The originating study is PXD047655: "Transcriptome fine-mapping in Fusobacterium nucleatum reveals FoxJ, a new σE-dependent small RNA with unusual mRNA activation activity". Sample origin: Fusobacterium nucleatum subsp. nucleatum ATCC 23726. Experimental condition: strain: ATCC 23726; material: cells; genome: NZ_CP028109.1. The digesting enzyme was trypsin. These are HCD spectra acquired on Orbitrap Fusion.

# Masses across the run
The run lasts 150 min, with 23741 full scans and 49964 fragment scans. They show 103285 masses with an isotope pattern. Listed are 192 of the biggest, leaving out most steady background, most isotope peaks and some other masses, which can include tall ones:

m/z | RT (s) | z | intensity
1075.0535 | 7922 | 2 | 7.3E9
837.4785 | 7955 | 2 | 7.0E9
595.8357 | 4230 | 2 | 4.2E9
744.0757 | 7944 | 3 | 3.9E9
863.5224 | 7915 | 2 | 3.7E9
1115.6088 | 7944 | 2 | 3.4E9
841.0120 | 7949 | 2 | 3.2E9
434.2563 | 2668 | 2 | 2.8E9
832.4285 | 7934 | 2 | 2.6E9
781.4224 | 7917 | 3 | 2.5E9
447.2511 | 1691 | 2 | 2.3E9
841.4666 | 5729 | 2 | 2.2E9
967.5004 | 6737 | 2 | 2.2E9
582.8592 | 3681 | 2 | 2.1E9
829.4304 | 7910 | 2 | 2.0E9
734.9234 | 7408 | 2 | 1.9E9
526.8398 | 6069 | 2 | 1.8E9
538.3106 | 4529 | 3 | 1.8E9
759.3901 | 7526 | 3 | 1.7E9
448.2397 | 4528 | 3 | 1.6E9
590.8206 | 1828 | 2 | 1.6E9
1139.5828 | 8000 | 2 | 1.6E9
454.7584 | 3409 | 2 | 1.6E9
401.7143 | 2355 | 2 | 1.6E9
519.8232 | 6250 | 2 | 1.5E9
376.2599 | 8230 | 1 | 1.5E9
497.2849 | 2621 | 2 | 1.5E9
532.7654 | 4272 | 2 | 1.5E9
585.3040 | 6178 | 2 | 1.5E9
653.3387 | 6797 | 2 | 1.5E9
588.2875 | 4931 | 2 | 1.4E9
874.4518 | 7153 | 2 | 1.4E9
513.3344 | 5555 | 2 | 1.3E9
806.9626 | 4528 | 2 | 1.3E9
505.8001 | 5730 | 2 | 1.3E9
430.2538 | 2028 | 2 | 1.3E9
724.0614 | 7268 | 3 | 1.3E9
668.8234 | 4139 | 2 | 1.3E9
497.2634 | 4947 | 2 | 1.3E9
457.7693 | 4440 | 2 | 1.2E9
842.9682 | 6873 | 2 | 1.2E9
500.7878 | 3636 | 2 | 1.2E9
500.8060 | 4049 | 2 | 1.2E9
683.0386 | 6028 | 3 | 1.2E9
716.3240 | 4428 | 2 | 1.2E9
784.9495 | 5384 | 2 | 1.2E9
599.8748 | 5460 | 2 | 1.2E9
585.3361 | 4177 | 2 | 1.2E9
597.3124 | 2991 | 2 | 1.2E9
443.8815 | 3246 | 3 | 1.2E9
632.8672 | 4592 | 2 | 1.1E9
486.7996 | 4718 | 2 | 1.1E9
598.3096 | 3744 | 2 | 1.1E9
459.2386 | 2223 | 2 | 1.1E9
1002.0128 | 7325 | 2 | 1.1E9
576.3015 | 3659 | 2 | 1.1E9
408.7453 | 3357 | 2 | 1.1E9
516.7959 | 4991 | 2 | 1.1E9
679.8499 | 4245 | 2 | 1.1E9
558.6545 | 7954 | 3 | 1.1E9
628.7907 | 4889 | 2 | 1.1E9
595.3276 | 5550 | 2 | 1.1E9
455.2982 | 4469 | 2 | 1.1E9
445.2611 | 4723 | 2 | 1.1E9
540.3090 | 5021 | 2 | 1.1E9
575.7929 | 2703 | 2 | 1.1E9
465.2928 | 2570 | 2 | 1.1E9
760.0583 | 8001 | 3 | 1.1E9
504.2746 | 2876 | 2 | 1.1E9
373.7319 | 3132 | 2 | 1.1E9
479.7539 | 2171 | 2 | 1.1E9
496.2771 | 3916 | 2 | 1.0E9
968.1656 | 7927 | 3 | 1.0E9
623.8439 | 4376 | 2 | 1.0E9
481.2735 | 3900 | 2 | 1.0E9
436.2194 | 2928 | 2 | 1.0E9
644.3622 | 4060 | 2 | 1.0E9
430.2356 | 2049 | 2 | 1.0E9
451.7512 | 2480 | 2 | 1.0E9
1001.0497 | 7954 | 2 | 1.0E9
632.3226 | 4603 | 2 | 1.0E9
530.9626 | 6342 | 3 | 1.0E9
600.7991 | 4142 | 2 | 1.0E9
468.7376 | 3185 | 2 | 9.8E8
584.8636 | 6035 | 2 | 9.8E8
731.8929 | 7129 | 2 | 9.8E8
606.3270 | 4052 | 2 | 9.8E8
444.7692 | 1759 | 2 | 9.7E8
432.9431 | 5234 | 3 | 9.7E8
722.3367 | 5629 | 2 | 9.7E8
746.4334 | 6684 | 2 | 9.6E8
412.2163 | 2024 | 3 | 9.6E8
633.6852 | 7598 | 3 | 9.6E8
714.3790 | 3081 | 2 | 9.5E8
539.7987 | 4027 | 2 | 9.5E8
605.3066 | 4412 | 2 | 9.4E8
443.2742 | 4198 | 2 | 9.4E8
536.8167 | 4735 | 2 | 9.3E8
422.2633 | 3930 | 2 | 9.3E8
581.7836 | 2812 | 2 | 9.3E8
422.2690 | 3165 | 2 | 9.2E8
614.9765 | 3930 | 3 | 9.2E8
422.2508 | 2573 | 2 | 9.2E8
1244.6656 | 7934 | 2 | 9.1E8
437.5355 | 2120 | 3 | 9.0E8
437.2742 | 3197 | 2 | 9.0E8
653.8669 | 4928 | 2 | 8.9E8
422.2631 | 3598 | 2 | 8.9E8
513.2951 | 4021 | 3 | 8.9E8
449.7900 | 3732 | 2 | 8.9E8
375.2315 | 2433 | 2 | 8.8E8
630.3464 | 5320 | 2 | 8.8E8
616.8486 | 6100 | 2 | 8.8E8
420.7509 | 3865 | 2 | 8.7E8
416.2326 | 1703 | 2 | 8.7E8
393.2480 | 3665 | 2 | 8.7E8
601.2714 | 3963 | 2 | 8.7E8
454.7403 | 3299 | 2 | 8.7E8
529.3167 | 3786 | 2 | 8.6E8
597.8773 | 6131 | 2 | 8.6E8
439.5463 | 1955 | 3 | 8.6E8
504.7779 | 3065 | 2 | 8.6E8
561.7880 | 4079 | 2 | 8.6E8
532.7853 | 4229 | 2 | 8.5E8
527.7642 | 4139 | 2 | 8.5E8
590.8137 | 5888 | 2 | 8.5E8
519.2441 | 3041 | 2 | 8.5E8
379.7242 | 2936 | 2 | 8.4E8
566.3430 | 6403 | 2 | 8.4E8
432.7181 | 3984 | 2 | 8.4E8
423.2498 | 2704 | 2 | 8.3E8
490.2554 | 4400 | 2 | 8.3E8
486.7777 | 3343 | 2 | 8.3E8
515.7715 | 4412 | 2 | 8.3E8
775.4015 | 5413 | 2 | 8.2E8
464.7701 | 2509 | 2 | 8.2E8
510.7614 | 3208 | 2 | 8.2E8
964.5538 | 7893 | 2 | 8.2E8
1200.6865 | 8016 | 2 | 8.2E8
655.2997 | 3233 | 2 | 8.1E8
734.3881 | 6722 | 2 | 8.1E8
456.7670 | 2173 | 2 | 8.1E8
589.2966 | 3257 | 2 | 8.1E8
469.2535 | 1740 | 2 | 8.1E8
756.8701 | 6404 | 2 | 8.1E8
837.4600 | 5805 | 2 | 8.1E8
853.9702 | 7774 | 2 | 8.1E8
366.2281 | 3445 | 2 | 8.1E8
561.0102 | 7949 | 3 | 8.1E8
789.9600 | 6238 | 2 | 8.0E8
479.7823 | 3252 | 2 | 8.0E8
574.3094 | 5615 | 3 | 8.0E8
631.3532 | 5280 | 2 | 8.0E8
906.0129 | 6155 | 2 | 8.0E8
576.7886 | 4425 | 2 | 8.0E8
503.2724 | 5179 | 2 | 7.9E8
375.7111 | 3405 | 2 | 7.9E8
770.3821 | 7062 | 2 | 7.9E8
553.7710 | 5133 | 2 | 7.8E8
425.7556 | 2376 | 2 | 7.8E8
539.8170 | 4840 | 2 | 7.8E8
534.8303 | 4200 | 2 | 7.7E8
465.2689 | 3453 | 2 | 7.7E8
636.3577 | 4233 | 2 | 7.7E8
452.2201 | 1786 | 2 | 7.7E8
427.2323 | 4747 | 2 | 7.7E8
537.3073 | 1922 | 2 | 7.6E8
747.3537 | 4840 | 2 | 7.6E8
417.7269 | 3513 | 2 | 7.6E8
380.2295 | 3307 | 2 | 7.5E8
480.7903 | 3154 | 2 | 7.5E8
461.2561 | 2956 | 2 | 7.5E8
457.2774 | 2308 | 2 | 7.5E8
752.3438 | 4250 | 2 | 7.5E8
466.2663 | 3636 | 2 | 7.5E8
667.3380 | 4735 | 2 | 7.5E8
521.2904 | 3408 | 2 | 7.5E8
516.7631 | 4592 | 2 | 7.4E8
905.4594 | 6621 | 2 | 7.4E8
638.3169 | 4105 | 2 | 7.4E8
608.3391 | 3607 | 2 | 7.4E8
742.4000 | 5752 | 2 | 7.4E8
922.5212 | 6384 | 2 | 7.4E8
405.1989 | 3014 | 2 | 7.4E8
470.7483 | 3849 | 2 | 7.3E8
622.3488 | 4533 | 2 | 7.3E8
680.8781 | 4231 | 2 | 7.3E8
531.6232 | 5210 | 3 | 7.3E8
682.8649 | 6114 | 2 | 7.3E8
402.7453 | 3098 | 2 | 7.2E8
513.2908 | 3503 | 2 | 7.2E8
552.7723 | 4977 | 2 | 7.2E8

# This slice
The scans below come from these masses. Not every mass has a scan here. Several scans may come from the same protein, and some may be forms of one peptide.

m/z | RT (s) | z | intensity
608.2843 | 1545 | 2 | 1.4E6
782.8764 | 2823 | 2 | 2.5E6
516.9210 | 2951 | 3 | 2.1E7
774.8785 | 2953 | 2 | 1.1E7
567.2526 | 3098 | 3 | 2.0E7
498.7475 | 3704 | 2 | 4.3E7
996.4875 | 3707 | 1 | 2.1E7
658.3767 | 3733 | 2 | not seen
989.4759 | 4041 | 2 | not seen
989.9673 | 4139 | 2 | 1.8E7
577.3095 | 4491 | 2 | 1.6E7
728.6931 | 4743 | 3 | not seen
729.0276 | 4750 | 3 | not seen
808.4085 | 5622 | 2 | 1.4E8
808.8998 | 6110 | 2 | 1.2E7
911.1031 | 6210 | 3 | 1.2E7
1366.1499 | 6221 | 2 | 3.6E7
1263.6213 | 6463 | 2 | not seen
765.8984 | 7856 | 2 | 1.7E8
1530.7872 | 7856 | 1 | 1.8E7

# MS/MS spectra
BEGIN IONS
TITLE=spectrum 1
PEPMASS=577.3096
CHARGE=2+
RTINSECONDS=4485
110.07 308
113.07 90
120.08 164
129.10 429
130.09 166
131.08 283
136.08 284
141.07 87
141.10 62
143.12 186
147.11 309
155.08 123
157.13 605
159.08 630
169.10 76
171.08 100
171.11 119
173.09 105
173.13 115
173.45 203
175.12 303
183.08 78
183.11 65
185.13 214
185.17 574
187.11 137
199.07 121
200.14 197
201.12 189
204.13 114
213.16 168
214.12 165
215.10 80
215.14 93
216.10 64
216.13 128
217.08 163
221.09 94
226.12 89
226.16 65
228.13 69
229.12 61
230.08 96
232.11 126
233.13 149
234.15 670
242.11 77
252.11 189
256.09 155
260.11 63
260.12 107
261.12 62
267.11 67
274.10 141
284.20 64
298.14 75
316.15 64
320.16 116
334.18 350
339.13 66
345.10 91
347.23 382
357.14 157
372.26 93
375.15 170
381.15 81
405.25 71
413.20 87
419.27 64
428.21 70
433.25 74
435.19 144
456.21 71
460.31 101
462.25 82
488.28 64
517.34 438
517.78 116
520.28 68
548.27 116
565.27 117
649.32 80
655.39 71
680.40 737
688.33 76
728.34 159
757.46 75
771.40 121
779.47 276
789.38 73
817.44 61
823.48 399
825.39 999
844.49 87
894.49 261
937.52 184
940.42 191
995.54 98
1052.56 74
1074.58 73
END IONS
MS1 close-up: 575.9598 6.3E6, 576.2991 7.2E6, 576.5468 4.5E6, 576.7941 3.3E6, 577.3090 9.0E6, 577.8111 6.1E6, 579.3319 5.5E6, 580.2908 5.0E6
Peptide call: TGTDVYGLISK
Certainty: secure
From: Biotin synthase (bioB, Q8REU0)
Matched peaks: 129.10 [y1-H2O+]; 130.09 [y1-NH3+]; 131.08 [a2+]; 136.08 [imm. Y]; 141.07 [b2-H2O+]; 147.11 [y1+]; 159.08 [b2+]; 216.13 [y2-H2O+]; 234.15 [y2+]; 242.11 [b3-H2O+]; 256.09 [internal-GTD-H2O]; 260.12 [b3+]; 274.10 [internal-GTD]; 284.20 [internal-GLI]; 298.14 [internal-TDV-H2O]; 316.15 [internal-TDV]; 320.16 [internal-VYG]; 334.18 [internal-YGL]; 347.23 [y3+]; 357.14 [b4-H2O+]; 375.15 [b4+]; 433.25 [internal-VYGL]; 435.19 [internal-DVYG]; 456.21 [b5-H2O+]; 460.31 [y4+]; 517.34 [y5+]; 517.78 [y10-H2O++]; 680.40 [y6+]; 779.47 [y7+]; 789.38 [b8-H2O+]; 894.49 [y8+]; 995.54 [y9+]; 1052.56 [y10+]

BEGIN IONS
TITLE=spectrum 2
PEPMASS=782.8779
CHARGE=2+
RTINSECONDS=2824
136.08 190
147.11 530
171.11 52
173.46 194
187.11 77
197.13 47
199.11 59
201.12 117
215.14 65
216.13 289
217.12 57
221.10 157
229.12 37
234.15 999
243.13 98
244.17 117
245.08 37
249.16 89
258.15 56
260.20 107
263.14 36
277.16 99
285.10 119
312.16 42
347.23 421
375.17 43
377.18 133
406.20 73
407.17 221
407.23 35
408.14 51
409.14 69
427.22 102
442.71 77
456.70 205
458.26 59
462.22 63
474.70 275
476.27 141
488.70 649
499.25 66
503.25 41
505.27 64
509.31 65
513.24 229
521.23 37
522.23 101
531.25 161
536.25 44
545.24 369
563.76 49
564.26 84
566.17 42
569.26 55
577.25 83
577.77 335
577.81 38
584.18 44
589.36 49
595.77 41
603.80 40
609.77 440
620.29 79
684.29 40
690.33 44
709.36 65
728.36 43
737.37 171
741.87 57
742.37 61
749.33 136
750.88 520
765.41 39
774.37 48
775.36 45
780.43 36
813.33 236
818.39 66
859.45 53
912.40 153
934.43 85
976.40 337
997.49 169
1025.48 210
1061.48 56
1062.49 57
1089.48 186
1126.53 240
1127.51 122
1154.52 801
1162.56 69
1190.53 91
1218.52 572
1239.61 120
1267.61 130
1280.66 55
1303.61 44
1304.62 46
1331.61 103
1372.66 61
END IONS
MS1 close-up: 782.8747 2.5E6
Peptide call: M[Oxidation]HQRDEYLEISK
Certainty: secure
From: Putative dipeptidase (pepD2, D5RFX7)
Matched peaks: 136.08 [imm. Y]; 147.11 [y1+]; 201.12 [internal-IS]; 215.14 [internal-LE-CO]; 216.13 [y2-H2O+]; 217.12 [y2-NH3+]; 221.10 [b2-CH4SO+]; 234.15 [y2+]; 243.13 [internal-LE]; 245.08 [internal-DE]; 249.16 [internal-YL-CO]; 277.16 [internal-YL]; 285.10 [b2+]; 347.23 [y3+]; 406.20 [internal-EYL]; 407.17 [b6++]; 408.14 [internal-DEY]; 458.26 [y4-H2O+]; 476.27 [y4+]; 488.70 [b7++]; 505.27 [b4-CH4SO+]; 521.23 [internal-DEYL]; 545.24 [b8++]; 569.26 [b4+]; 589.36 [y5+]; 609.77 [b9++]; 620.29 [b5-CH4SO+]; 684.29 [b5+]; 709.36 [y11++]; 749.33 [b6-CH4SO+]; 750.88 [parent-CH4SO++]; 774.37 [parent-NH3++]; 813.33 [b6+]; 912.40 [b7-CH4SO+]; 976.40 [b7+]; 1025.48 [b8-CH4SO+]; 1061.48 [a8+]; 1062.49 [a8+ iso1]; 1089.48 [b8+]; 1154.52 [b9-CH4SO+]; 1190.53 [a9+]; 1218.52 [b9+]; 1267.61 [b10-CH4SO+]; 1280.66 [y10+]; 1303.61 [a10+]; 1304.62 [a10+ iso1]; 1331.61 [b10+]

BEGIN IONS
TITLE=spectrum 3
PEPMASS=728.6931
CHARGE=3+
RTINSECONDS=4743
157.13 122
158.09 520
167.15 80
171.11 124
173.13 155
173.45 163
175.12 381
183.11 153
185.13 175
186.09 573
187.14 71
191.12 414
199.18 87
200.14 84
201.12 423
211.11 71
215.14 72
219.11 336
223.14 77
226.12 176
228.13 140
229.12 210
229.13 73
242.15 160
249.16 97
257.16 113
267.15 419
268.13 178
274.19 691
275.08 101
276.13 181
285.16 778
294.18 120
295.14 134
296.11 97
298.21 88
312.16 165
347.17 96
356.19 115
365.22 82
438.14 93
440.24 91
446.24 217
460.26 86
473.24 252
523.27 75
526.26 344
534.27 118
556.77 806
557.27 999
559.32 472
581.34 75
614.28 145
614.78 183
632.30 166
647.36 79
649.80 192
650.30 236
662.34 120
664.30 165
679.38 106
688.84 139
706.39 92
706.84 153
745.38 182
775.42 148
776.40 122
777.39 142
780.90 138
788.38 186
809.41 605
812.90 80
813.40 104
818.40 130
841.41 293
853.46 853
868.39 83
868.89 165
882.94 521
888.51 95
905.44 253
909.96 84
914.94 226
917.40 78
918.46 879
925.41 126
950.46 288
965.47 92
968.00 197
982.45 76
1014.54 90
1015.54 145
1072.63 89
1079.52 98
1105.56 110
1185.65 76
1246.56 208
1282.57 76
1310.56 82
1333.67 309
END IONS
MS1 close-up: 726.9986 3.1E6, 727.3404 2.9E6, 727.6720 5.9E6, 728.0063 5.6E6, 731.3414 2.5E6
Peptide call: NAVAFGALLPDQEDRM[Oxidation]HQR
Certainty: secure
From: Putative dipeptidase (pepD2, D5RFX7)
Matched peaks: 158.09 [a2+]; 175.12 [y1+]; 186.09 [b2+]; 242.15 [internal-AVA]; 257.16 [a3+]; 267.15 [b3-H2O+]; 268.13 [b3-NH3+]; 276.13 [internal-AFG]; 285.16 [b3+]; 298.21 [internal-ALL]; 347.17 [internal-AFGA]; 356.19 [b4+]; 440.24 [y3+]; 523.27 [y4-CH4SO+]; 632.30 [y10-CH4SO++]; 664.30 [y10++]; 679.38 [y5-CH4SO+]; 745.38 [y12-CH4SO++]; 777.39 [y12++]; 780.90 [y13-CH4SO++]; 809.41 [y14-CH4SO++]; 812.90 [y13++]; 813.40 [y13++ iso1]; 841.41 [y14++]; 882.94 [y15-CH4SO++]; 914.94 [y15++]; 918.46 [y16-CH4SO++]; 950.46 [y16++]; 1310.56 [y10-NH3+]

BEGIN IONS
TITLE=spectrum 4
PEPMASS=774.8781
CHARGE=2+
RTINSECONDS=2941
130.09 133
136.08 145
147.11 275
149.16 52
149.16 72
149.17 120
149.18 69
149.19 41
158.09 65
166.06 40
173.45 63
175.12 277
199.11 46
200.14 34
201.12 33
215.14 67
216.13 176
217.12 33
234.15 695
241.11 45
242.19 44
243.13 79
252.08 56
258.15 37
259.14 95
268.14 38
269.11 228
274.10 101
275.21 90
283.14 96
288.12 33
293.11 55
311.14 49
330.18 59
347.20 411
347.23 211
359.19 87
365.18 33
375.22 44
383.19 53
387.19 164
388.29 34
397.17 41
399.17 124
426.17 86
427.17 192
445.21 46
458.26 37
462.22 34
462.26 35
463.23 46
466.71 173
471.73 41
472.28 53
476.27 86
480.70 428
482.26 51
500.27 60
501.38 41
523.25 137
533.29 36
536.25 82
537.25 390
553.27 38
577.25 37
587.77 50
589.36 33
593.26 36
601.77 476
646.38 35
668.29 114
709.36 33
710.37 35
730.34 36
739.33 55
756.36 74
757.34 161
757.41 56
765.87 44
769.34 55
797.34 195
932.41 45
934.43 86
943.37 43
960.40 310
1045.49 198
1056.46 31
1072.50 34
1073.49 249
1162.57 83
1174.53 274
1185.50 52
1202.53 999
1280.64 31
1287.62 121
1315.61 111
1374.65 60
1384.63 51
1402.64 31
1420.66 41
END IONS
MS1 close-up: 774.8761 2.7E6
Against scan 2, the neutral mass is about 16.00 Da lighter. Shared peaks include that scan's y1+, y2+, y3+, y4+, y5+, y10+ and y11++. Moved by the same mass, divided by the ion's charge: that scan's b2+ to 269.11, b4+ to 553.27, b5+ to 668.29, b6+ to 797.34, b6++ to 399.17.
Peptide call: MHQRDEYLEISK
Certainty: secure
From: Putative dipeptidase (pepD2, D5RFX7)
Matched peaks: 130.09 [y1-NH3+]; 136.08 [imm. Y]; 147.11 [y1+]; 201.12 [internal-IS]; 215.14 [internal-LE-CO]; 216.13 [y2-H2O+]; 217.12 [y2-NH3+]; 234.15 [y2+]; 241.11 [a2+]; 243.13 [internal-LE]; 269.11 [b2+]; 293.11 [internal-EY]; 347.23 [y3+]; 397.17 [b3+]; 399.17 [b6++]; 458.26 [y4-H2O+]; 476.27 [y4+]; 480.70 [b7++]; 536.25 [b4-NH3+]; 537.25 [b8++]; 553.27 [b4+]; 589.36 [y5+]; 593.26 [b9-NH3++]; 601.77 [b9++]; 668.29 [b5+]; 709.36 [y11++]; 765.87 [parent-H2O++]; 769.34 [a6+]; 797.34 [b6+]; 932.41 [a7+]; 943.37 [b7-NH3+]; 960.40 [b7+]; 1045.49 [a8+]; 1056.46 [b8-NH3+]; 1073.49 [b8+]; 1174.53 [a9+]; 1185.50 [b9-NH3+]; 1202.53 [b9+]; 1280.64 [y10+]; 1287.62 [a10+]; 1315.61 [b10+]; 1374.65 [a11+]; 1384.63 [b11-H2O+]; 1402.64 [b11+]

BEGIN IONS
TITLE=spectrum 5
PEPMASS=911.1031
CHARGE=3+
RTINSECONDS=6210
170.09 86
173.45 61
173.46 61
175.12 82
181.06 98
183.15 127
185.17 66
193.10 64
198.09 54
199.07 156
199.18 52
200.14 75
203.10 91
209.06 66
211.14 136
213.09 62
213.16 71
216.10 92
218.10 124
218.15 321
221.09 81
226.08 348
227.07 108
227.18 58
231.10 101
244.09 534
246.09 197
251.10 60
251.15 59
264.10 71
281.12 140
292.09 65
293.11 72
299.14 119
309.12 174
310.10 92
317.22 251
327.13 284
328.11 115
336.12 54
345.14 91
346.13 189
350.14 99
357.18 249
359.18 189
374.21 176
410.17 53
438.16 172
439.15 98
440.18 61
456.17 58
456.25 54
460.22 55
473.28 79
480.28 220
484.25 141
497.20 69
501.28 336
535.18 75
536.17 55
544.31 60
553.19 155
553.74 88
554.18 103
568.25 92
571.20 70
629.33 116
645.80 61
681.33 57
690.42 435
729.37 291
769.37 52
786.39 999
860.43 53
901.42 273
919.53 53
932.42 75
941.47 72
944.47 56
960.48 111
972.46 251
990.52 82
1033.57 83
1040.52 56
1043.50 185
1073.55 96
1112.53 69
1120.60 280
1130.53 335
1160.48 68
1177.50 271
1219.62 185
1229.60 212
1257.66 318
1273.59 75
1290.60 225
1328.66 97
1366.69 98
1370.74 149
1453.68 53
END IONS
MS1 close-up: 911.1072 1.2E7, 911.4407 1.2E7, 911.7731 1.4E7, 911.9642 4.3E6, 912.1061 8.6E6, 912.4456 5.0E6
Peptide call: ENTEDYGYEFLLHSNTQPLYVAK
Certainty: secure
From: Putative dipeptidase (pepD2, D5RFX7)
Matched peaks: 200.14 [y2-H2O+]; 216.10 [a2+]; 218.15 [y2+]; 226.08 [b2-H2O+]; 227.07 [b2-NH3+]; 244.09 [b2+]; 317.22 [y3+]; 327.13 [b3-H2O+]; 328.11 [b3-NH3+]; 336.12 [internal-DYG]; 345.14 [b3+]; 346.13 [internal-TED]; 350.14 [internal-GYE]; 374.21 [internal-PLY]; 440.18 [internal-YEF]; 456.17 [b4-H2O+]; 473.28 [internal-PLYV]; 480.28 [y4+]; 497.20 [internal-GYEF]; 544.31 [internal-PLYVA]; 571.20 [b5-H2O+]; 629.33 [y11++]; 690.42 [y6+]; 919.53 [y8+]; 990.52 [y17++]; 1033.57 [y9+]; 1120.60 [y10+]; 1257.66 [y11+]; 1370.74 [y12+]
Looks chimeric with: DQLVFPEIDFDKVEK, charge 2, m/z 911.47; its peaks: 357.18 [b3+]; 456.25 [b4+]; 1219.62 [y10+]; 1366.69 [y11+]

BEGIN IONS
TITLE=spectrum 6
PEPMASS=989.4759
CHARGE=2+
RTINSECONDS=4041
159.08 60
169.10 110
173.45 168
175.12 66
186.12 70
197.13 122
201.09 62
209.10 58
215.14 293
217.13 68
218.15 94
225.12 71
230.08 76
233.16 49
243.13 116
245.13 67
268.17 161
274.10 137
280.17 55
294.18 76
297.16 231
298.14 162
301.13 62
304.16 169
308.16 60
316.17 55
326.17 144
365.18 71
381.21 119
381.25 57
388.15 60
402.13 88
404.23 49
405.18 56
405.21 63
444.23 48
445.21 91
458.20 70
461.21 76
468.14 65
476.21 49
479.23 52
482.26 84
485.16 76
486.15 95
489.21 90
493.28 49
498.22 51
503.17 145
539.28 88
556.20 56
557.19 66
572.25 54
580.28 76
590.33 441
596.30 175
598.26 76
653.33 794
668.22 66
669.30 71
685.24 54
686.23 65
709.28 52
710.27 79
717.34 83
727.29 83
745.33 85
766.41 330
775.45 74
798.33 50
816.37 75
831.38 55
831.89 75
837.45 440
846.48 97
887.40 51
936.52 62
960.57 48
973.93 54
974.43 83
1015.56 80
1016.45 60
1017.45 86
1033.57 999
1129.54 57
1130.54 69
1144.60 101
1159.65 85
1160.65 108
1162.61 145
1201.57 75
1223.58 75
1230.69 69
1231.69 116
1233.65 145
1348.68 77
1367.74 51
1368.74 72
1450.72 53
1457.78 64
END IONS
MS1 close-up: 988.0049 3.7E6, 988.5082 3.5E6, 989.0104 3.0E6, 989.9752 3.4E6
Peptide call: ELTGDNDAEPVAIGGGTYAK
Certainty: secure
From: Putative dipeptidase (pepD2, D5RFX7)
Matched peaks: 159.08 [internal-TG]; 197.13 [internal-PV]; 201.09 [internal-AE]; 215.14 [a2+]; 218.15 [y2+]; 225.12 [b2-H2O+]; 230.08 [internal-DN]; 243.13 [b2+]; 268.17 [internal-PVA]; 274.10 [internal-TGD]; 298.14 [internal-AEP]; 326.17 [b3-H2O+]; 381.21 [y3+]; 381.25 [internal-PVAI]; 388.15 [internal-TGDN]; 402.13 [internal-GDND]; 482.26 [y4+]; 498.22 [b5-H2O+]; 539.28 [y5+]; 596.30 [y6+]; 653.33 [y7+]; 727.29 [b7-H2O+]; 766.41 [y8+]; 798.33 [b8-H2O+]; 837.45 [y9+]; 936.52 [y10+]; 1015.56 [y11-H2O+]; 1033.57 [y11+]; 1144.60 [y12-H2O+]; 1162.61 [y12+]; 1233.65 [y13+]; 1348.68 [y14+]
Looks chimeric with: FPAEYHAAELAGKPAQFK, charge 2, m/z 988.00; its peaks: 245.13 [b2+]; 294.18 [y2+]; 316.17 [b3+]; 445.21 [b4+]; 493.28 [y4+]; 590.33 [y5+]; 745.33 [b6+]; 775.45 [y7+]; 816.37 [b7+]; 846.48 [y8+]; 887.40 [b8+]; 1016.45 [b9+]; 1129.54 [b10+]; 1159.65 [y11+]; 1230.69 [y12+]; 1367.74 [y13+]

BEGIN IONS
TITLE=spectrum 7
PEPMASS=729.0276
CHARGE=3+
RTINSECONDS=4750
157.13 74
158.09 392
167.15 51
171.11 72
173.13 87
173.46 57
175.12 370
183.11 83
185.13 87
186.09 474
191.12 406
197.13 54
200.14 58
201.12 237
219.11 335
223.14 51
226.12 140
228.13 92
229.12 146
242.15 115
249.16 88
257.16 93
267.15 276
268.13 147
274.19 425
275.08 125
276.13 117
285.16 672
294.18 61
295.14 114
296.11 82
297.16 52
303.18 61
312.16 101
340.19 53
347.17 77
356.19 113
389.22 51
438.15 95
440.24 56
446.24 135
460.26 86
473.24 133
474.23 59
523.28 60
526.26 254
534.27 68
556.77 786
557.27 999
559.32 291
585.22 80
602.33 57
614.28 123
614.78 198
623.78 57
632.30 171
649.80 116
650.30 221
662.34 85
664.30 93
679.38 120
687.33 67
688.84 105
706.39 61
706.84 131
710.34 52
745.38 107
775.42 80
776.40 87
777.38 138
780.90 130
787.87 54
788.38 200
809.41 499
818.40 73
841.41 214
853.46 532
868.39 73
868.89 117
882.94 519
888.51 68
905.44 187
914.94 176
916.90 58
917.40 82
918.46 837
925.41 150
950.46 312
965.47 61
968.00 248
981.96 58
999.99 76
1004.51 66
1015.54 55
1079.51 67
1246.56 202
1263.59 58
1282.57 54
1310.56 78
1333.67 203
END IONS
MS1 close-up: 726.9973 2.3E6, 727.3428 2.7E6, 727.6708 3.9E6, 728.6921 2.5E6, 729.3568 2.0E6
Peptide call: NAVAFGALLPDQEDRM[Oxidation]HQR isolated at M+1
Certainty: secure
From: Putative dipeptidase (pepD2, D5RFX7)
Matched peaks: 158.09 [a2+]; 175.12 [y1+]; 186.09 [b2+]; 242.15 [internal-AVA]; 257.16 [a3+]; 267.15 [b3-H2O+]; 268.13 [b3-NH3+]; 276.13 [internal-AFG]; 285.16 [b3+]; 303.18 [y2+]; 347.17 [internal-AFGA]; 356.19 [b4+]; 389.22 [internal-AVAF]; 440.24 [y3+]; 523.28 [y4-CH4SO+]; 585.22 [internal-PDQED]; 632.30 [y10-CH4SO++]; 664.30 [y10++]; 679.38 [y5-CH4SO+]; 745.38 [y12-CH4SO++]; 777.38 [y12++]; 809.41 [y14-CH4SO++]; 841.41 [y14++]; 882.94 [y15-CH4SO++]; 914.94 [y15++]; 918.46 [y16-CH4SO++]; 950.46 [y16++]; 968.00 [y17-CH4SO++]; 999.99 [y17++]; 1263.59 [y10-CH4SO+]; 1310.56 [y10-NH3+]

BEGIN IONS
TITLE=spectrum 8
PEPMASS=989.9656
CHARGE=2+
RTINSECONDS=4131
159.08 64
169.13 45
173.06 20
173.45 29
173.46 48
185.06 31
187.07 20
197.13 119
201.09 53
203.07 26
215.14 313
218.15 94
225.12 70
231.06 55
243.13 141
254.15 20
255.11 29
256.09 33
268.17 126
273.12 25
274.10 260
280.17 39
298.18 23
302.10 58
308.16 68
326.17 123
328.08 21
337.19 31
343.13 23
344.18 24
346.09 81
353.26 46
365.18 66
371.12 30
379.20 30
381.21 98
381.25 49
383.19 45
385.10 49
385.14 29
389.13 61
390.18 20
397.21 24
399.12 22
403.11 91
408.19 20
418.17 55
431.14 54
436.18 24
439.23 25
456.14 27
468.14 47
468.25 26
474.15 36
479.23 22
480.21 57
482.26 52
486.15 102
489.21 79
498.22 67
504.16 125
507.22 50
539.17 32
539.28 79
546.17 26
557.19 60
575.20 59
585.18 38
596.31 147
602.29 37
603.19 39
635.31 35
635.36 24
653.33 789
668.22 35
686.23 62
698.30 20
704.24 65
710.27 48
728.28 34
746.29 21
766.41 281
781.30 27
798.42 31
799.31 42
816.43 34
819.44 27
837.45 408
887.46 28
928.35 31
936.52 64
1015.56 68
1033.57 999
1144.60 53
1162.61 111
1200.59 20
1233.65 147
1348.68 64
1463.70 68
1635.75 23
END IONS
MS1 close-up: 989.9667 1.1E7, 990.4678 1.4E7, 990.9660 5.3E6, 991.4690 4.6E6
Against scan 6, this peptide measures about 0.98 Da heavier. Recurring here: scan 6's y7+, y8+, y9+, y10+, y11+, y12+, y13+ and y14+.
Peptide call: ELTGDN[Deamidated]DAEPVAIGGGTYAK
Certainty: secure
From: Putative dipeptidase (pepD2, D5RFX7)
Matched peaks: 159.08 [internal-TG]; 169.13 [internal-PV-CO]; 173.06 [internal-GD]; 187.07 [internal-DA]; 197.13 [internal-PV]; 201.09 [internal-AE]; 203.07 [internal-DN[Deamidated]-CO]; 215.14 [a2+]; 218.15 [y2+]; 225.12 [b2-H2O+]; 231.06 [internal-DN[Deamidated]]; 243.13 [b2+]; 256.09 [internal-TGD-H2O]; 268.17 [internal-PVA]; 273.12 [internal-GGGT]; 274.10 [internal-TGD]; 302.10 [internal-N[Deamidated]DA]; 326.17 [b3-H2O+]; 344.18 [b3+]; 346.09 [internal-DN[Deamidated]D]; 381.21 [y3+]; 381.25 [internal-PVAI]; 383.19 [b4-H2O+]; 389.13 [internal-TGDN[Deamidated]]; 397.21 [internal-AEPV]; 403.11 [internal-GDN[Deamidated]D]; 431.14 [internal-N[Deamidated]DAE]; 482.26 [y4+]; 498.22 [b5-H2O+]; 539.28 [y5+]; 596.31 [y6+]; 635.31 [y7-H2O+]; 653.33 [y7+]; 728.28 [b7-H2O+]; 746.29 [b7+]; 766.41 [y8+]; 799.31 [b8-H2O+]; 819.44 [y9-H2O+]; 837.45 [y9+]; 928.35 [b9-H2O+]; 936.52 [y10+]; 1015.56 [y11-H2O+]; 1033.57 [y11+]; 1144.60 [y12-H2O+]; 1162.61 [y12+]; 1233.65 [y13+]; 1348.68 [y14+]; 1463.70 [y15+]; 1635.75 [y17+]

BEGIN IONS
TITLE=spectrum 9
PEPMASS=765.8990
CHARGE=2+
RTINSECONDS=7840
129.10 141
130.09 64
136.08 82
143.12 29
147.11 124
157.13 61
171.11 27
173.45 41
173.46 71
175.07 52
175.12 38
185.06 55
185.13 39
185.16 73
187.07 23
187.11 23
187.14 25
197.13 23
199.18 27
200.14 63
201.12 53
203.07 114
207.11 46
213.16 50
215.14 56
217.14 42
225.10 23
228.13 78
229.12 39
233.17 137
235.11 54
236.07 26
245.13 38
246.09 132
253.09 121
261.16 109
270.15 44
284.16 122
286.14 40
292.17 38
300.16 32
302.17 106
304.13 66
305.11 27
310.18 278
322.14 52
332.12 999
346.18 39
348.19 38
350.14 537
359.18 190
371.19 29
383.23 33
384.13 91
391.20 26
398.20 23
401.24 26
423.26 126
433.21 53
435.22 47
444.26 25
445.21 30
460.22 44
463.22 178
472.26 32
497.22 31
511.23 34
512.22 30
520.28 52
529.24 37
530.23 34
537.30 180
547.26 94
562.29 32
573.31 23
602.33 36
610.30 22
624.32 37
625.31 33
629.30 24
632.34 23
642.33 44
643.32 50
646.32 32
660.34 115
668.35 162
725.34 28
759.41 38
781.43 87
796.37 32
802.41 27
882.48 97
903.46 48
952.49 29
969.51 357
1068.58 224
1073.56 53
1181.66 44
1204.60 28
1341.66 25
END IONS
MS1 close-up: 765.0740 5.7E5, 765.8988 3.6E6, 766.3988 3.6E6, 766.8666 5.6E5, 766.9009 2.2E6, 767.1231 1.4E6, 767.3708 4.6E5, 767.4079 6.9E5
Peptide call: DSFLVSTLMNIYK
Certainty: secure
From: Putative dipeptidase (pepD2, D5RFX7)
Matched peaks: 129.10 [y1-H2O+]; 130.09 [y1-NH3+]; 136.08 [imm. Y]; 147.11 [y1+]; 175.07 [a2+]; 185.06 [b2-H2O+]; 185.16 [internal-LV-CO]; 187.11 [internal-VS]; 187.14 [internal-TL-CO]; 197.13 [internal-TL-H2O]; 200.14 [internal-NI-CO]; 203.07 [b2+]; 207.11 [internal-SF-CO]; 213.16 [internal-LV]; 215.14 [internal-TL]; 217.14 [internal-LM-CO]; 228.13 [internal-NI]; 233.17 [internal-FL-CO]; 235.11 [internal-SF]; 245.13 [internal-LM]; 246.09 [internal-MN]; 261.16 [internal-FL]; 284.16 [internal-STL-H2O]; 292.17 [y2-H2O+]; 302.17 [internal-STL]; 310.18 [y2+]; 322.14 [a3+]; 332.12 [b3-H2O+]; 346.18 [internal-TLM]; 348.19 [internal-SFL]; 350.14 [b3+]; 359.18 [internal-LMN]; 391.20 [internal-NIY]; 401.24 [internal-LVST]; 423.26 [y3+]; 433.21 [internal-STLM]; 435.22 [a4+]; 445.21 [b4-H2O+]; 460.22 [internal-TLMN]; 463.22 [b4+]; 472.26 [internal-LMNI]; 520.28 [y4-NH3+]; 537.30 [y4+]; 562.29 [b5+]; 668.35 [y5+]; 781.43 [y6+]; 882.48 [y7+]; 952.49 [y8-NH3+]; 969.51 [y8+]; 1068.58 [y9+]; 1181.66 [y10+]; 1204.60 [b11-NH3+]
Looks chimeric with: DHMILDALTDAYHNIHMGITAENIAER, charge 4, m/z 766.87; its peaks: 175.12 [y1+]; 253.09 [b2+]; 384.13 [b3+]; 497.22 [b4+]; 602.33 [y5+]; 610.30 [b5+]; 725.34 [b6+]; 796.37 [b7+]; 802.41 [y7+]; 903.46 [y8+]; 1073.56 [y10+]; 1341.66 [y12+]

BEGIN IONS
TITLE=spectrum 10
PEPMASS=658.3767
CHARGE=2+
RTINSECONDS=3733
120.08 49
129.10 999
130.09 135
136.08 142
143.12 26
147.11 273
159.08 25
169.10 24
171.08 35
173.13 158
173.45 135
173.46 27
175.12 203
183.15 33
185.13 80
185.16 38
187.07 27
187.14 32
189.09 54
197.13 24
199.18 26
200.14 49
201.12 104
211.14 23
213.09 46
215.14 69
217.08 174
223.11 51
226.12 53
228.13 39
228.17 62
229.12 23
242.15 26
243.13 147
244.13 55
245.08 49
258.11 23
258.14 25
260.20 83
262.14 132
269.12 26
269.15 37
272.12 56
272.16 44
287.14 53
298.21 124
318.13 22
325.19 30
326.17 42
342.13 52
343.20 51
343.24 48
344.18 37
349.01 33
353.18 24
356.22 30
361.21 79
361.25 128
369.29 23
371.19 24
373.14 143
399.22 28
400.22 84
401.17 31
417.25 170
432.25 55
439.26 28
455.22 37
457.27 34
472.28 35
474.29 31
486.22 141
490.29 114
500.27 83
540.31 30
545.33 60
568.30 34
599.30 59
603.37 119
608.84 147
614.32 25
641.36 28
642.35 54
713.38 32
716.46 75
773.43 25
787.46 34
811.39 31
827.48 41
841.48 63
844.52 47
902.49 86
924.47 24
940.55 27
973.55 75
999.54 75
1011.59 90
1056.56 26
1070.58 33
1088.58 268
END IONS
Peptide call: VKN[Deamidated]EQIIETIK
Certainty: secure
From: Putative dipeptidase (pepD2, D5RFX7)
Matched peaks: 129.10 [y1-H2O+]; 130.09 [y1-NH3+]; 147.11 [y1+]; 211.14 [b2-NH3+]; 228.17 [b2+]; 260.20 [y2+]; 325.19 [b3-H2O+]; 326.17 [b3-NH3+]; 343.20 [b3+]; 343.24 [y3-H2O+]; 344.18 [internal-IET]; 353.18 [internal-EQI-H2O]; 356.22 [internal-IIE]; 361.25 [y3+]; 371.19 [internal-EQI]; 373.14 [internal-N[Deamidated]EQ]; 455.22 [b4-NH3+]; 472.28 [y4-H2O+]; 486.22 [internal-N[Deamidated]EQI]; 490.29 [y4+]; 603.37 [y5+]; 608.84 [y10++]; 713.38 [b6+]; 716.46 [y6+]; 827.48 [y7-NH3+]; 844.52 [y7+]; 973.55 [y8+]; 1056.56 [b9+]; 1070.58 [y9-H2O+]; 1088.58 [y9+]

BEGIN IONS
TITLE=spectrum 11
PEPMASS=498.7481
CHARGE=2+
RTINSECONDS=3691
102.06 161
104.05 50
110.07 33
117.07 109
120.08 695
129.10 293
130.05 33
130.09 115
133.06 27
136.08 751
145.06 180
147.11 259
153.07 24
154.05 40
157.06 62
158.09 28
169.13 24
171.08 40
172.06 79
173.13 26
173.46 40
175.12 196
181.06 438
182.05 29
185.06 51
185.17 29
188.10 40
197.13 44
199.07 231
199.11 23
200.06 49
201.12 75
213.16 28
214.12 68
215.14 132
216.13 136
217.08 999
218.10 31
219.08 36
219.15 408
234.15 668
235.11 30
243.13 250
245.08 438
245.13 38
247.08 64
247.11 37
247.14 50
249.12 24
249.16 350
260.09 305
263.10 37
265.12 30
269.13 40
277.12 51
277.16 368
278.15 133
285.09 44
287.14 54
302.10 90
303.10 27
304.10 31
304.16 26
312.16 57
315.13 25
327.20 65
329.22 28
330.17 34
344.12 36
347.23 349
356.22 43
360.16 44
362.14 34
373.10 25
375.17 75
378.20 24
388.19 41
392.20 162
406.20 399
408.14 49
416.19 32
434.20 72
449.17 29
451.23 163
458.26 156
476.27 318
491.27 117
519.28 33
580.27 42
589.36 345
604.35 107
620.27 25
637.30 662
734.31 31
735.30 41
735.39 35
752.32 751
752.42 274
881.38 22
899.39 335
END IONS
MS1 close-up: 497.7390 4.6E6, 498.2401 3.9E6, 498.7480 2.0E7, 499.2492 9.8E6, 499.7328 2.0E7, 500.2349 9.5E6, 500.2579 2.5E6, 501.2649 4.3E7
Against scan 4, the neutral mass is about 552.26 Da lighter. Shared peaks include that scan's y1+, y2+, y3+, y4+ and y5+. Shifted by that mass: scan 4's b6+ to 245.08 (b2+ here), b7+ to 408.14 (b3+ here).
Peptide call: DEYLEISK
Certainty: secure
From: Putative dipeptidase (pepD2, D5RFX7)
Matched peaks: 102.06 [imm. E]; 129.10 [y1-H2O+]; 130.09 [y1-NH3+]; 136.08 [imm. Y]; 147.11 [y1+]; 216.13 [y2-H2O+]; 217.08 [a2+]; 234.15 [y2+]; 245.08 [b2+]; 312.16 [internal-EIS-H2O]; 329.22 [y3-H2O+]; 330.17 [internal-EIS]; 347.23 [y3+]; 356.22 [internal-LEI]; 388.19 [internal-EYL-H2O]; 406.20 [internal-EYL]; 408.14 [b3+]; 458.26 [y4-H2O+]; 476.27 [y4+]; 519.28 [internal-YLEI]; 589.36 [y5+]; 735.39 [y6-NH3+]; 752.42 [y6+]
Looks chimeric with: SGDMLVNMK, charge 2, m/z 497.74; its peaks: 145.06 [b2+]; 260.09 [b3+]; 278.15 [y2+]; 392.20 [y3+]; 491.27 [y4+]; 604.35 [y5+]

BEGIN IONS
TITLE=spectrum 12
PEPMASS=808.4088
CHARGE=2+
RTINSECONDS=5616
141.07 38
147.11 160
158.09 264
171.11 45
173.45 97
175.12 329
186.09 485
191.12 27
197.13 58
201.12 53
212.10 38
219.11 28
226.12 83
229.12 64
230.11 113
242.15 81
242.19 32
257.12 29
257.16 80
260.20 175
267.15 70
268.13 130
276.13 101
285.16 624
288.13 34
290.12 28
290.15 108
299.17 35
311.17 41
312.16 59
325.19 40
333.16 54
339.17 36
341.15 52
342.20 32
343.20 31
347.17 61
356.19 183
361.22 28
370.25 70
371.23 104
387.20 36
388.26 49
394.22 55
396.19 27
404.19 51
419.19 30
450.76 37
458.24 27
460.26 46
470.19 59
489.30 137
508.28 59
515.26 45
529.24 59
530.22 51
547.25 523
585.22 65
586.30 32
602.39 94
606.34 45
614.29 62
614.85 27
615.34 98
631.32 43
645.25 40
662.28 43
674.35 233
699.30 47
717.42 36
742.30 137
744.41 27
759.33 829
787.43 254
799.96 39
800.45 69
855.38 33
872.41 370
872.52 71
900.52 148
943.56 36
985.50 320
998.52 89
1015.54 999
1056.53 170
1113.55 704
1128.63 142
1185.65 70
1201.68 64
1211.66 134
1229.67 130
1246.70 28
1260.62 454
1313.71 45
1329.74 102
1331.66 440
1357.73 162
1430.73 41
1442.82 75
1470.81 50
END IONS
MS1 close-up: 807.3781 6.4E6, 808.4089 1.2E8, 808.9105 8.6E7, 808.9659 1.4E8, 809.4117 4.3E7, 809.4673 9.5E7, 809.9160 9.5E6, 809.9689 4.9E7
Relative to scan 3, this peptide measures about 568.25 Da lighter. Shared peaks include scan 3's b2+, b3+, b4+ and y1+.
Peptide call: NAVAFGALLPDQEDR
Certainty: secure
From: Putative dipeptidase (pepD2, D5RFX7)
Matched peaks: 158.09 [a2+]; 171.11 [internal-AV]; 175.12 [y1+]; 186.09 [b2+]; 191.12 [internal-AF-CO]; 219.11 [internal-AF]; 242.15 [internal-AVA]; 257.16 [a3+]; 267.15 [b3-H2O+]; 268.13 [b3-NH3+]; 276.13 [internal-AFG]; 285.16 [b3+]; 290.15 [y2+]; 339.17 [b4-NH3+]; 341.15 [internal-PDQ]; 347.17 [internal-AFGA]; 356.19 [b4+]; 419.19 [y3+]; 470.19 [internal-PDQE]; 529.24 [y4-H2O+]; 530.22 [y4-NH3+]; 547.25 [y4+]; 585.22 [internal-PDQED]; 614.29 [b7-NH3+]; 631.32 [b7+]; 645.25 [y5-NH3+]; 662.28 [y5+]; 742.30 [y6-NH3+]; 744.41 [b8+]; 759.33 [y6+]; 855.38 [y7-NH3+]; 872.41 [y7+]; 985.50 [y8+]; 1056.53 [y9+]; 1113.55 [y10+]; 1260.62 [y11+]; 1331.66 [y12+]; 1430.73 [y13+]
Looks chimeric with: RVTTSELLDITQLK, charge 2, m/z 808.97; its peaks: 147.11 [y1+]; 260.20 [y2+]; 388.26 [y3+]; 489.30 [y4+]; 602.39 [y5+]; 674.35 [b6+]; 717.42 [y6+]; 787.43 [b7+]; 900.52 [b8+]; 1015.54 [b9+]; 1128.63 [b10+]; 1229.67 [b11+]; 1357.73 [b12+]; 1470.81 [b13+]

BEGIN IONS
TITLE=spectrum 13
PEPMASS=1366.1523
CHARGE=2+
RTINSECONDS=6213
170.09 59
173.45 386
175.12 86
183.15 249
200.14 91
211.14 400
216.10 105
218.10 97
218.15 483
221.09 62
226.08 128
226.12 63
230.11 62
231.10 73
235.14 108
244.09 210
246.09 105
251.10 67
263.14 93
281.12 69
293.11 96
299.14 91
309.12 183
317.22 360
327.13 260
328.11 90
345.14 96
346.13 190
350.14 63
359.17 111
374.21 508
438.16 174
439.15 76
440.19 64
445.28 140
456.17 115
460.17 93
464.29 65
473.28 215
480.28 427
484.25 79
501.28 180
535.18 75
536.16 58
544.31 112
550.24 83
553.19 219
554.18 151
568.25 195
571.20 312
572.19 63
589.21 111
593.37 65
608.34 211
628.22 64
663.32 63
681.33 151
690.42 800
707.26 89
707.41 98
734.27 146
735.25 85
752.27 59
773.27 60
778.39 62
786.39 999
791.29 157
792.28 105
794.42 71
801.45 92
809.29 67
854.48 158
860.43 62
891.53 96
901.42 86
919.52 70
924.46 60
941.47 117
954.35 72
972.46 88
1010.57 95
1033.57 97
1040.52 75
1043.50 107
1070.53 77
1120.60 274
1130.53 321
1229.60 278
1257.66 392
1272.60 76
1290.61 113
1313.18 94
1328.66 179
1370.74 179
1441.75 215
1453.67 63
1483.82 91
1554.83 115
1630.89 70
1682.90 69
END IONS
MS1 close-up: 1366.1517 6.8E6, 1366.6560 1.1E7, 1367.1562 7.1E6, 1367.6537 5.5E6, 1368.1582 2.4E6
The same neutral mass as scan 5, at another charge and at about the same time. Recurring here: that scan's y3+, y4+, y6+, y8+, y9+, y10+, y11+ and y12+.
Peptide call: ENTEDYGYEFLLHSNTQPLYVAK
Certainty: secure
From: Putative dipeptidase (pepD2, D5RFX7)
Matched peaks: 200.14 [y2-H2O+]; 216.10 [a2+]; 218.15 [y2+]; 226.08 [b2-H2O+]; 244.09 [b2+]; 317.22 [y3+]; 327.13 [b3-H2O+]; 328.11 [b3-NH3+]; 345.14 [b3+]; 346.13 [internal-TED]; 350.14 [internal-GYE]; 374.21 [internal-PLY]; 440.19 [internal-HSNT]; 456.17 [b4-H2O+]; 460.17 [internal-NTED]; 473.28 [internal-PLYV]; 480.28 [y4+]; 544.31 [internal-PLYVA]; 571.20 [b5-H2O+]; 589.21 [b5+]; 593.37 [y5+]; 690.42 [y6+]; 734.27 [b6-H2O+]; 735.25 [b6-NH3+]; 752.27 [b6+]; 791.29 [b7-H2O+]; 801.45 [y7-NH3+]; 809.29 [b7+]; 919.52 [y8+]; 954.35 [b8-H2O+]; 1033.57 [y9+]; 1120.60 [y10+]; 1257.66 [y11+]; 1370.74 [y12+]; 1483.82 [y13+]; 1630.89 [y14+]

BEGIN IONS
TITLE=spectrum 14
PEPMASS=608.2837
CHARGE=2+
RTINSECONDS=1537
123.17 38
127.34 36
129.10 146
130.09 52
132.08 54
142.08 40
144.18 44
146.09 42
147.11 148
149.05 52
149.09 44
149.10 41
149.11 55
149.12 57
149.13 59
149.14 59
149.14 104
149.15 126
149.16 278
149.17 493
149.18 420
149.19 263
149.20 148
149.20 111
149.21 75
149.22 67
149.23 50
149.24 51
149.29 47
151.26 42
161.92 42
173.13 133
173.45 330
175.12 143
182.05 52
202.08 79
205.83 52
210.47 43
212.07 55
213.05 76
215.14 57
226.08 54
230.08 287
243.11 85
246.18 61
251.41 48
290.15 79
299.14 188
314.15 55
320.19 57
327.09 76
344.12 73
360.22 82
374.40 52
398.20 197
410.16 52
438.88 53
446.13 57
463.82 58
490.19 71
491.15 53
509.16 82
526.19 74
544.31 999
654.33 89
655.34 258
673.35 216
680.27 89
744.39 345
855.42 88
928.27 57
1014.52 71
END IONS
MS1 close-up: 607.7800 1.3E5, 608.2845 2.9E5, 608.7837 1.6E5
Peptide call: DNNQAEPSNVK
Certainty: secure
From: Biotin synthase (bioB, Q8REU0)
Matched peaks: 129.10 [y1-H2O+]; 130.09 [y1-NH3+]; 147.11 [y1+]; 202.08 [a2+]; 212.07 [b2-H2O+]; 213.05 [b2-NH3+]; 230.08 [b2+]; 246.18 [y2+]; 299.14 [internal-PSN]; 314.15 [internal-NQA]; 327.09 [b3-NH3+]; 344.12 [b3+]; 360.22 [y3+]; 398.20 [internal-PSNV]; 526.19 [b5-NH3+]; 544.31 [y5+]; 655.34 [y6-H2O+]; 673.35 [y6+]; 744.39 [y7+]; 855.42 [y8-NH3+]

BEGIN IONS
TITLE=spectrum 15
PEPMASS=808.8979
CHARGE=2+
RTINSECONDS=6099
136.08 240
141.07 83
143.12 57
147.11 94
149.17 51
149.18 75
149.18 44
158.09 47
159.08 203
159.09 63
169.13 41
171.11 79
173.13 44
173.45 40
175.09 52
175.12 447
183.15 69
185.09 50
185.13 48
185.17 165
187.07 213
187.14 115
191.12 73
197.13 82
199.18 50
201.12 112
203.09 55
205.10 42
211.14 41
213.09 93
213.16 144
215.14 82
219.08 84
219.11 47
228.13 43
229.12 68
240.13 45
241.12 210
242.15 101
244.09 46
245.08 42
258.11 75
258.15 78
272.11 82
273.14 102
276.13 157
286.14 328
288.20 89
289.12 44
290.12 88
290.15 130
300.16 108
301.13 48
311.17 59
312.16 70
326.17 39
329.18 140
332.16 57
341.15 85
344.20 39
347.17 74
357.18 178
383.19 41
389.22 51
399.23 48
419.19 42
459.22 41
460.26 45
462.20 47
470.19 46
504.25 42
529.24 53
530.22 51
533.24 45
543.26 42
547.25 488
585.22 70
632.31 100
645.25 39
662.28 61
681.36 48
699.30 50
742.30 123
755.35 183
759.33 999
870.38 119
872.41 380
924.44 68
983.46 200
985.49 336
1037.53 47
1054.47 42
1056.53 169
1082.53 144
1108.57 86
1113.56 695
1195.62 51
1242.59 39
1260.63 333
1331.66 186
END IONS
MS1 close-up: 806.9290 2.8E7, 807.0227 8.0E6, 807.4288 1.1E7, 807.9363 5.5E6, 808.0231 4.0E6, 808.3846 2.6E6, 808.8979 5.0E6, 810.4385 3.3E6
Relative to scan 12, this peptide measures about 0.98 Da heavier. Shared peaks include scan 12's y5+, y6+, y7+, y8+, y9+, y10+, y11+ and y12+. Shifted by that mass: scan 12's b2+ to 187.07, b3+ to 286.14, b4+ to 357.18, b7+ to 632.31.
Peptide call: N[Deamidated]AVAFGALLPDQEDR
Certainty: secure
From: Putative dipeptidase (pepD2, D5RFX7)
Matched peaks: 143.12 [internal-AV-CO]; 158.09 [y1-NH3+]; 159.08 [a2+]; 171.11 [internal-AV]; 175.12 [y1+]; 183.15 [internal-LP-CO]; 185.09 [internal-PD-CO]; 185.13 [internal-AL]; 187.07 [b2+]; 191.12 [internal-AF-CO]; 205.10 [internal-FG]; 211.14 [internal-LP]; 213.09 [internal-PD]; 219.11 [internal-AF]; 242.15 [internal-AVA]; 244.09 [internal-DQ]; 245.08 [internal-ED]; 258.11 [internal-QE]; 258.15 [a3+]; 276.13 [internal-AFG]; 286.14 [b3+]; 290.15 [y2+]; 326.17 [internal-LPD]; 329.18 [a4+]; 341.15 [internal-PDQ]; 347.17 [internal-AFGA]; 357.18 [b4+]; 389.22 [internal-AVAF]; 419.19 [y3+]; 470.19 [internal-PDQE]; 504.25 [b5+]; 529.24 [y4-H2O+]; 530.22 [y4-NH3+]; 543.26 [b6-H2O+]; 547.25 [y4+]; 585.22 [internal-PDQED]; 632.31 [b7+]; 645.25 [y5-NH3+]; 662.28 [y5+]; 742.30 [y6-NH3+]; 759.33 [y6+]; 872.41 [y7+]; 985.49 [y8+]; 1056.53 [y9+]; 1113.56 [y10+]; 1260.63 [y11+]; 1331.66 [y12+]

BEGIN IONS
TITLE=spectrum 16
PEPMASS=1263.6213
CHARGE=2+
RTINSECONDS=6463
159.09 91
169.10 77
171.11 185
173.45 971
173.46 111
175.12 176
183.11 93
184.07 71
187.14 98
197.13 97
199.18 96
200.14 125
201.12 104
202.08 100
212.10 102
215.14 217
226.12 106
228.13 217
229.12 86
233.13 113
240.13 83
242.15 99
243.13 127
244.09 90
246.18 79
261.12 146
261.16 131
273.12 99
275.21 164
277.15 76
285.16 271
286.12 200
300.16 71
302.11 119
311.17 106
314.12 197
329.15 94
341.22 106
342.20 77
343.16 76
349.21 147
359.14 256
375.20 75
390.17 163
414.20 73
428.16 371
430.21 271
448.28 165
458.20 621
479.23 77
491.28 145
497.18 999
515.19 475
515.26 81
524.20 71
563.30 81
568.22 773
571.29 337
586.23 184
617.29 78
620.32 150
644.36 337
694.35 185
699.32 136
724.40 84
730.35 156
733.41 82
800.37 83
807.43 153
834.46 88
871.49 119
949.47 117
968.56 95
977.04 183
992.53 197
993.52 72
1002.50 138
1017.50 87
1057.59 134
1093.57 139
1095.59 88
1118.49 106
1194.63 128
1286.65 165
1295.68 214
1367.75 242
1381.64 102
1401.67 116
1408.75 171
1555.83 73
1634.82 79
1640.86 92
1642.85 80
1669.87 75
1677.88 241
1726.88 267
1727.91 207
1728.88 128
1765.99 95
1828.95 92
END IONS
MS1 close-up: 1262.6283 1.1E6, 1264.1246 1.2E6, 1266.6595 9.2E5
Peptide call: C[Pyro-carbamidomethyl]GINSALTGNFLTTTGTTIETDKK
Certainty: favoured
From: Biotin synthase (bioB, Q8REU0), if the peptide is right
Matched peaks: 273.12 [internal-NSA]; 275.21 [y2+]; 285.16 [internal-GIN]; 286.12 [a3+]; 314.12 [b3+]; 375.20 [internal-NFL]; 428.16 [b4+]; 491.28 [y4+]; 497.18 [b5-H2O+]; 515.19 [b5+]; 568.22 [b6-H2O+]; 586.23 [b6+]; 620.32 [y5+]; 699.32 [b7+]; 733.41 [y6+]; 800.37 [b8+]; 834.46 [y7+]; 992.53 [y9+]; 1093.57 [y10+]; 1118.49 [b11+]; 1194.63 [y11+]; 1295.68 [y12+]; 1408.75 [y13+]; 1555.83 [y14+]; 1669.87 [y15+]; 1726.88 [y16+]

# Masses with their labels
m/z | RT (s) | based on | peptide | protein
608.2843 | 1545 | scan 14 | DNNQAEPSNVK | bioB
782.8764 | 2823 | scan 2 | M[Oxidation]HQRDEYLEISK | pepD2
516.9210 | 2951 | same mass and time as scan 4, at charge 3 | MHQRDEYLEISK | pepD2
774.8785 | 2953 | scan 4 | MHQRDEYLEISK | pepD2
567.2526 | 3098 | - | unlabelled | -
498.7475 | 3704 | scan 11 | DEYLEISK | pepD2
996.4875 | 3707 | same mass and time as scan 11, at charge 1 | DEYLEISK | pepD2
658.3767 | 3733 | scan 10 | VKN[Deamidated]EQIIETIK | pepD2
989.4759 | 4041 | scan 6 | ELTGDNDAEPVAIGGGTYAK | pepD2
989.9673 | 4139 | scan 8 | ELTGDN[Deamidated]DAEPVAIGGGTYAK | pepD2
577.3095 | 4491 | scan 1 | TGTDVYGLISK | bioB
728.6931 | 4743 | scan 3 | NAVAFGALLPDQEDRM[Oxidation]HQR | pepD2
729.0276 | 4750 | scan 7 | NAVAFGALLPDQEDRM[Oxidation]HQR isolated at M+1 | pepD2
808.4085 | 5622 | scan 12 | NAVAFGALLPDQEDR | pepD2
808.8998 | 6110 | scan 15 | N[Deamidated]AVAFGALLPDQEDR | pepD2
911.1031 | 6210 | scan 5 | ENTEDYGYEFLLHSNTQPLYVAK | pepD2
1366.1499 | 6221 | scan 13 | ENTEDYGYEFLLHSNTQPLYVAK | pepD2
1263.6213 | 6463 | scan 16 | C[Pyro-carbamidomethyl]GINSALTGNFLTTTGTTIETDKK (uncertain) | bioB, if the peptide is right
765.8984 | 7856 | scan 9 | DSFLVSTLMNIYK | pepD2
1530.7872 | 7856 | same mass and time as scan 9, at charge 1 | DSFLVSTLMNIYK | pepD2

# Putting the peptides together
- Scans 1 and 14: 2 peptides of Biotin synthase (bioB, Q8REU0). These scans cover residues 23-33 and 116-126 of its 360 residues. Scan 16 may belong here too.
- Scans 2, 3, 4, 5, 6, 7, 8, 9, 10, 11, 12, 13 and 15: 8 peptides of Putative dipeptidase (pepD2, D5RFX7). These scans cover residues 339-405 and 409-435 of its 452 residues.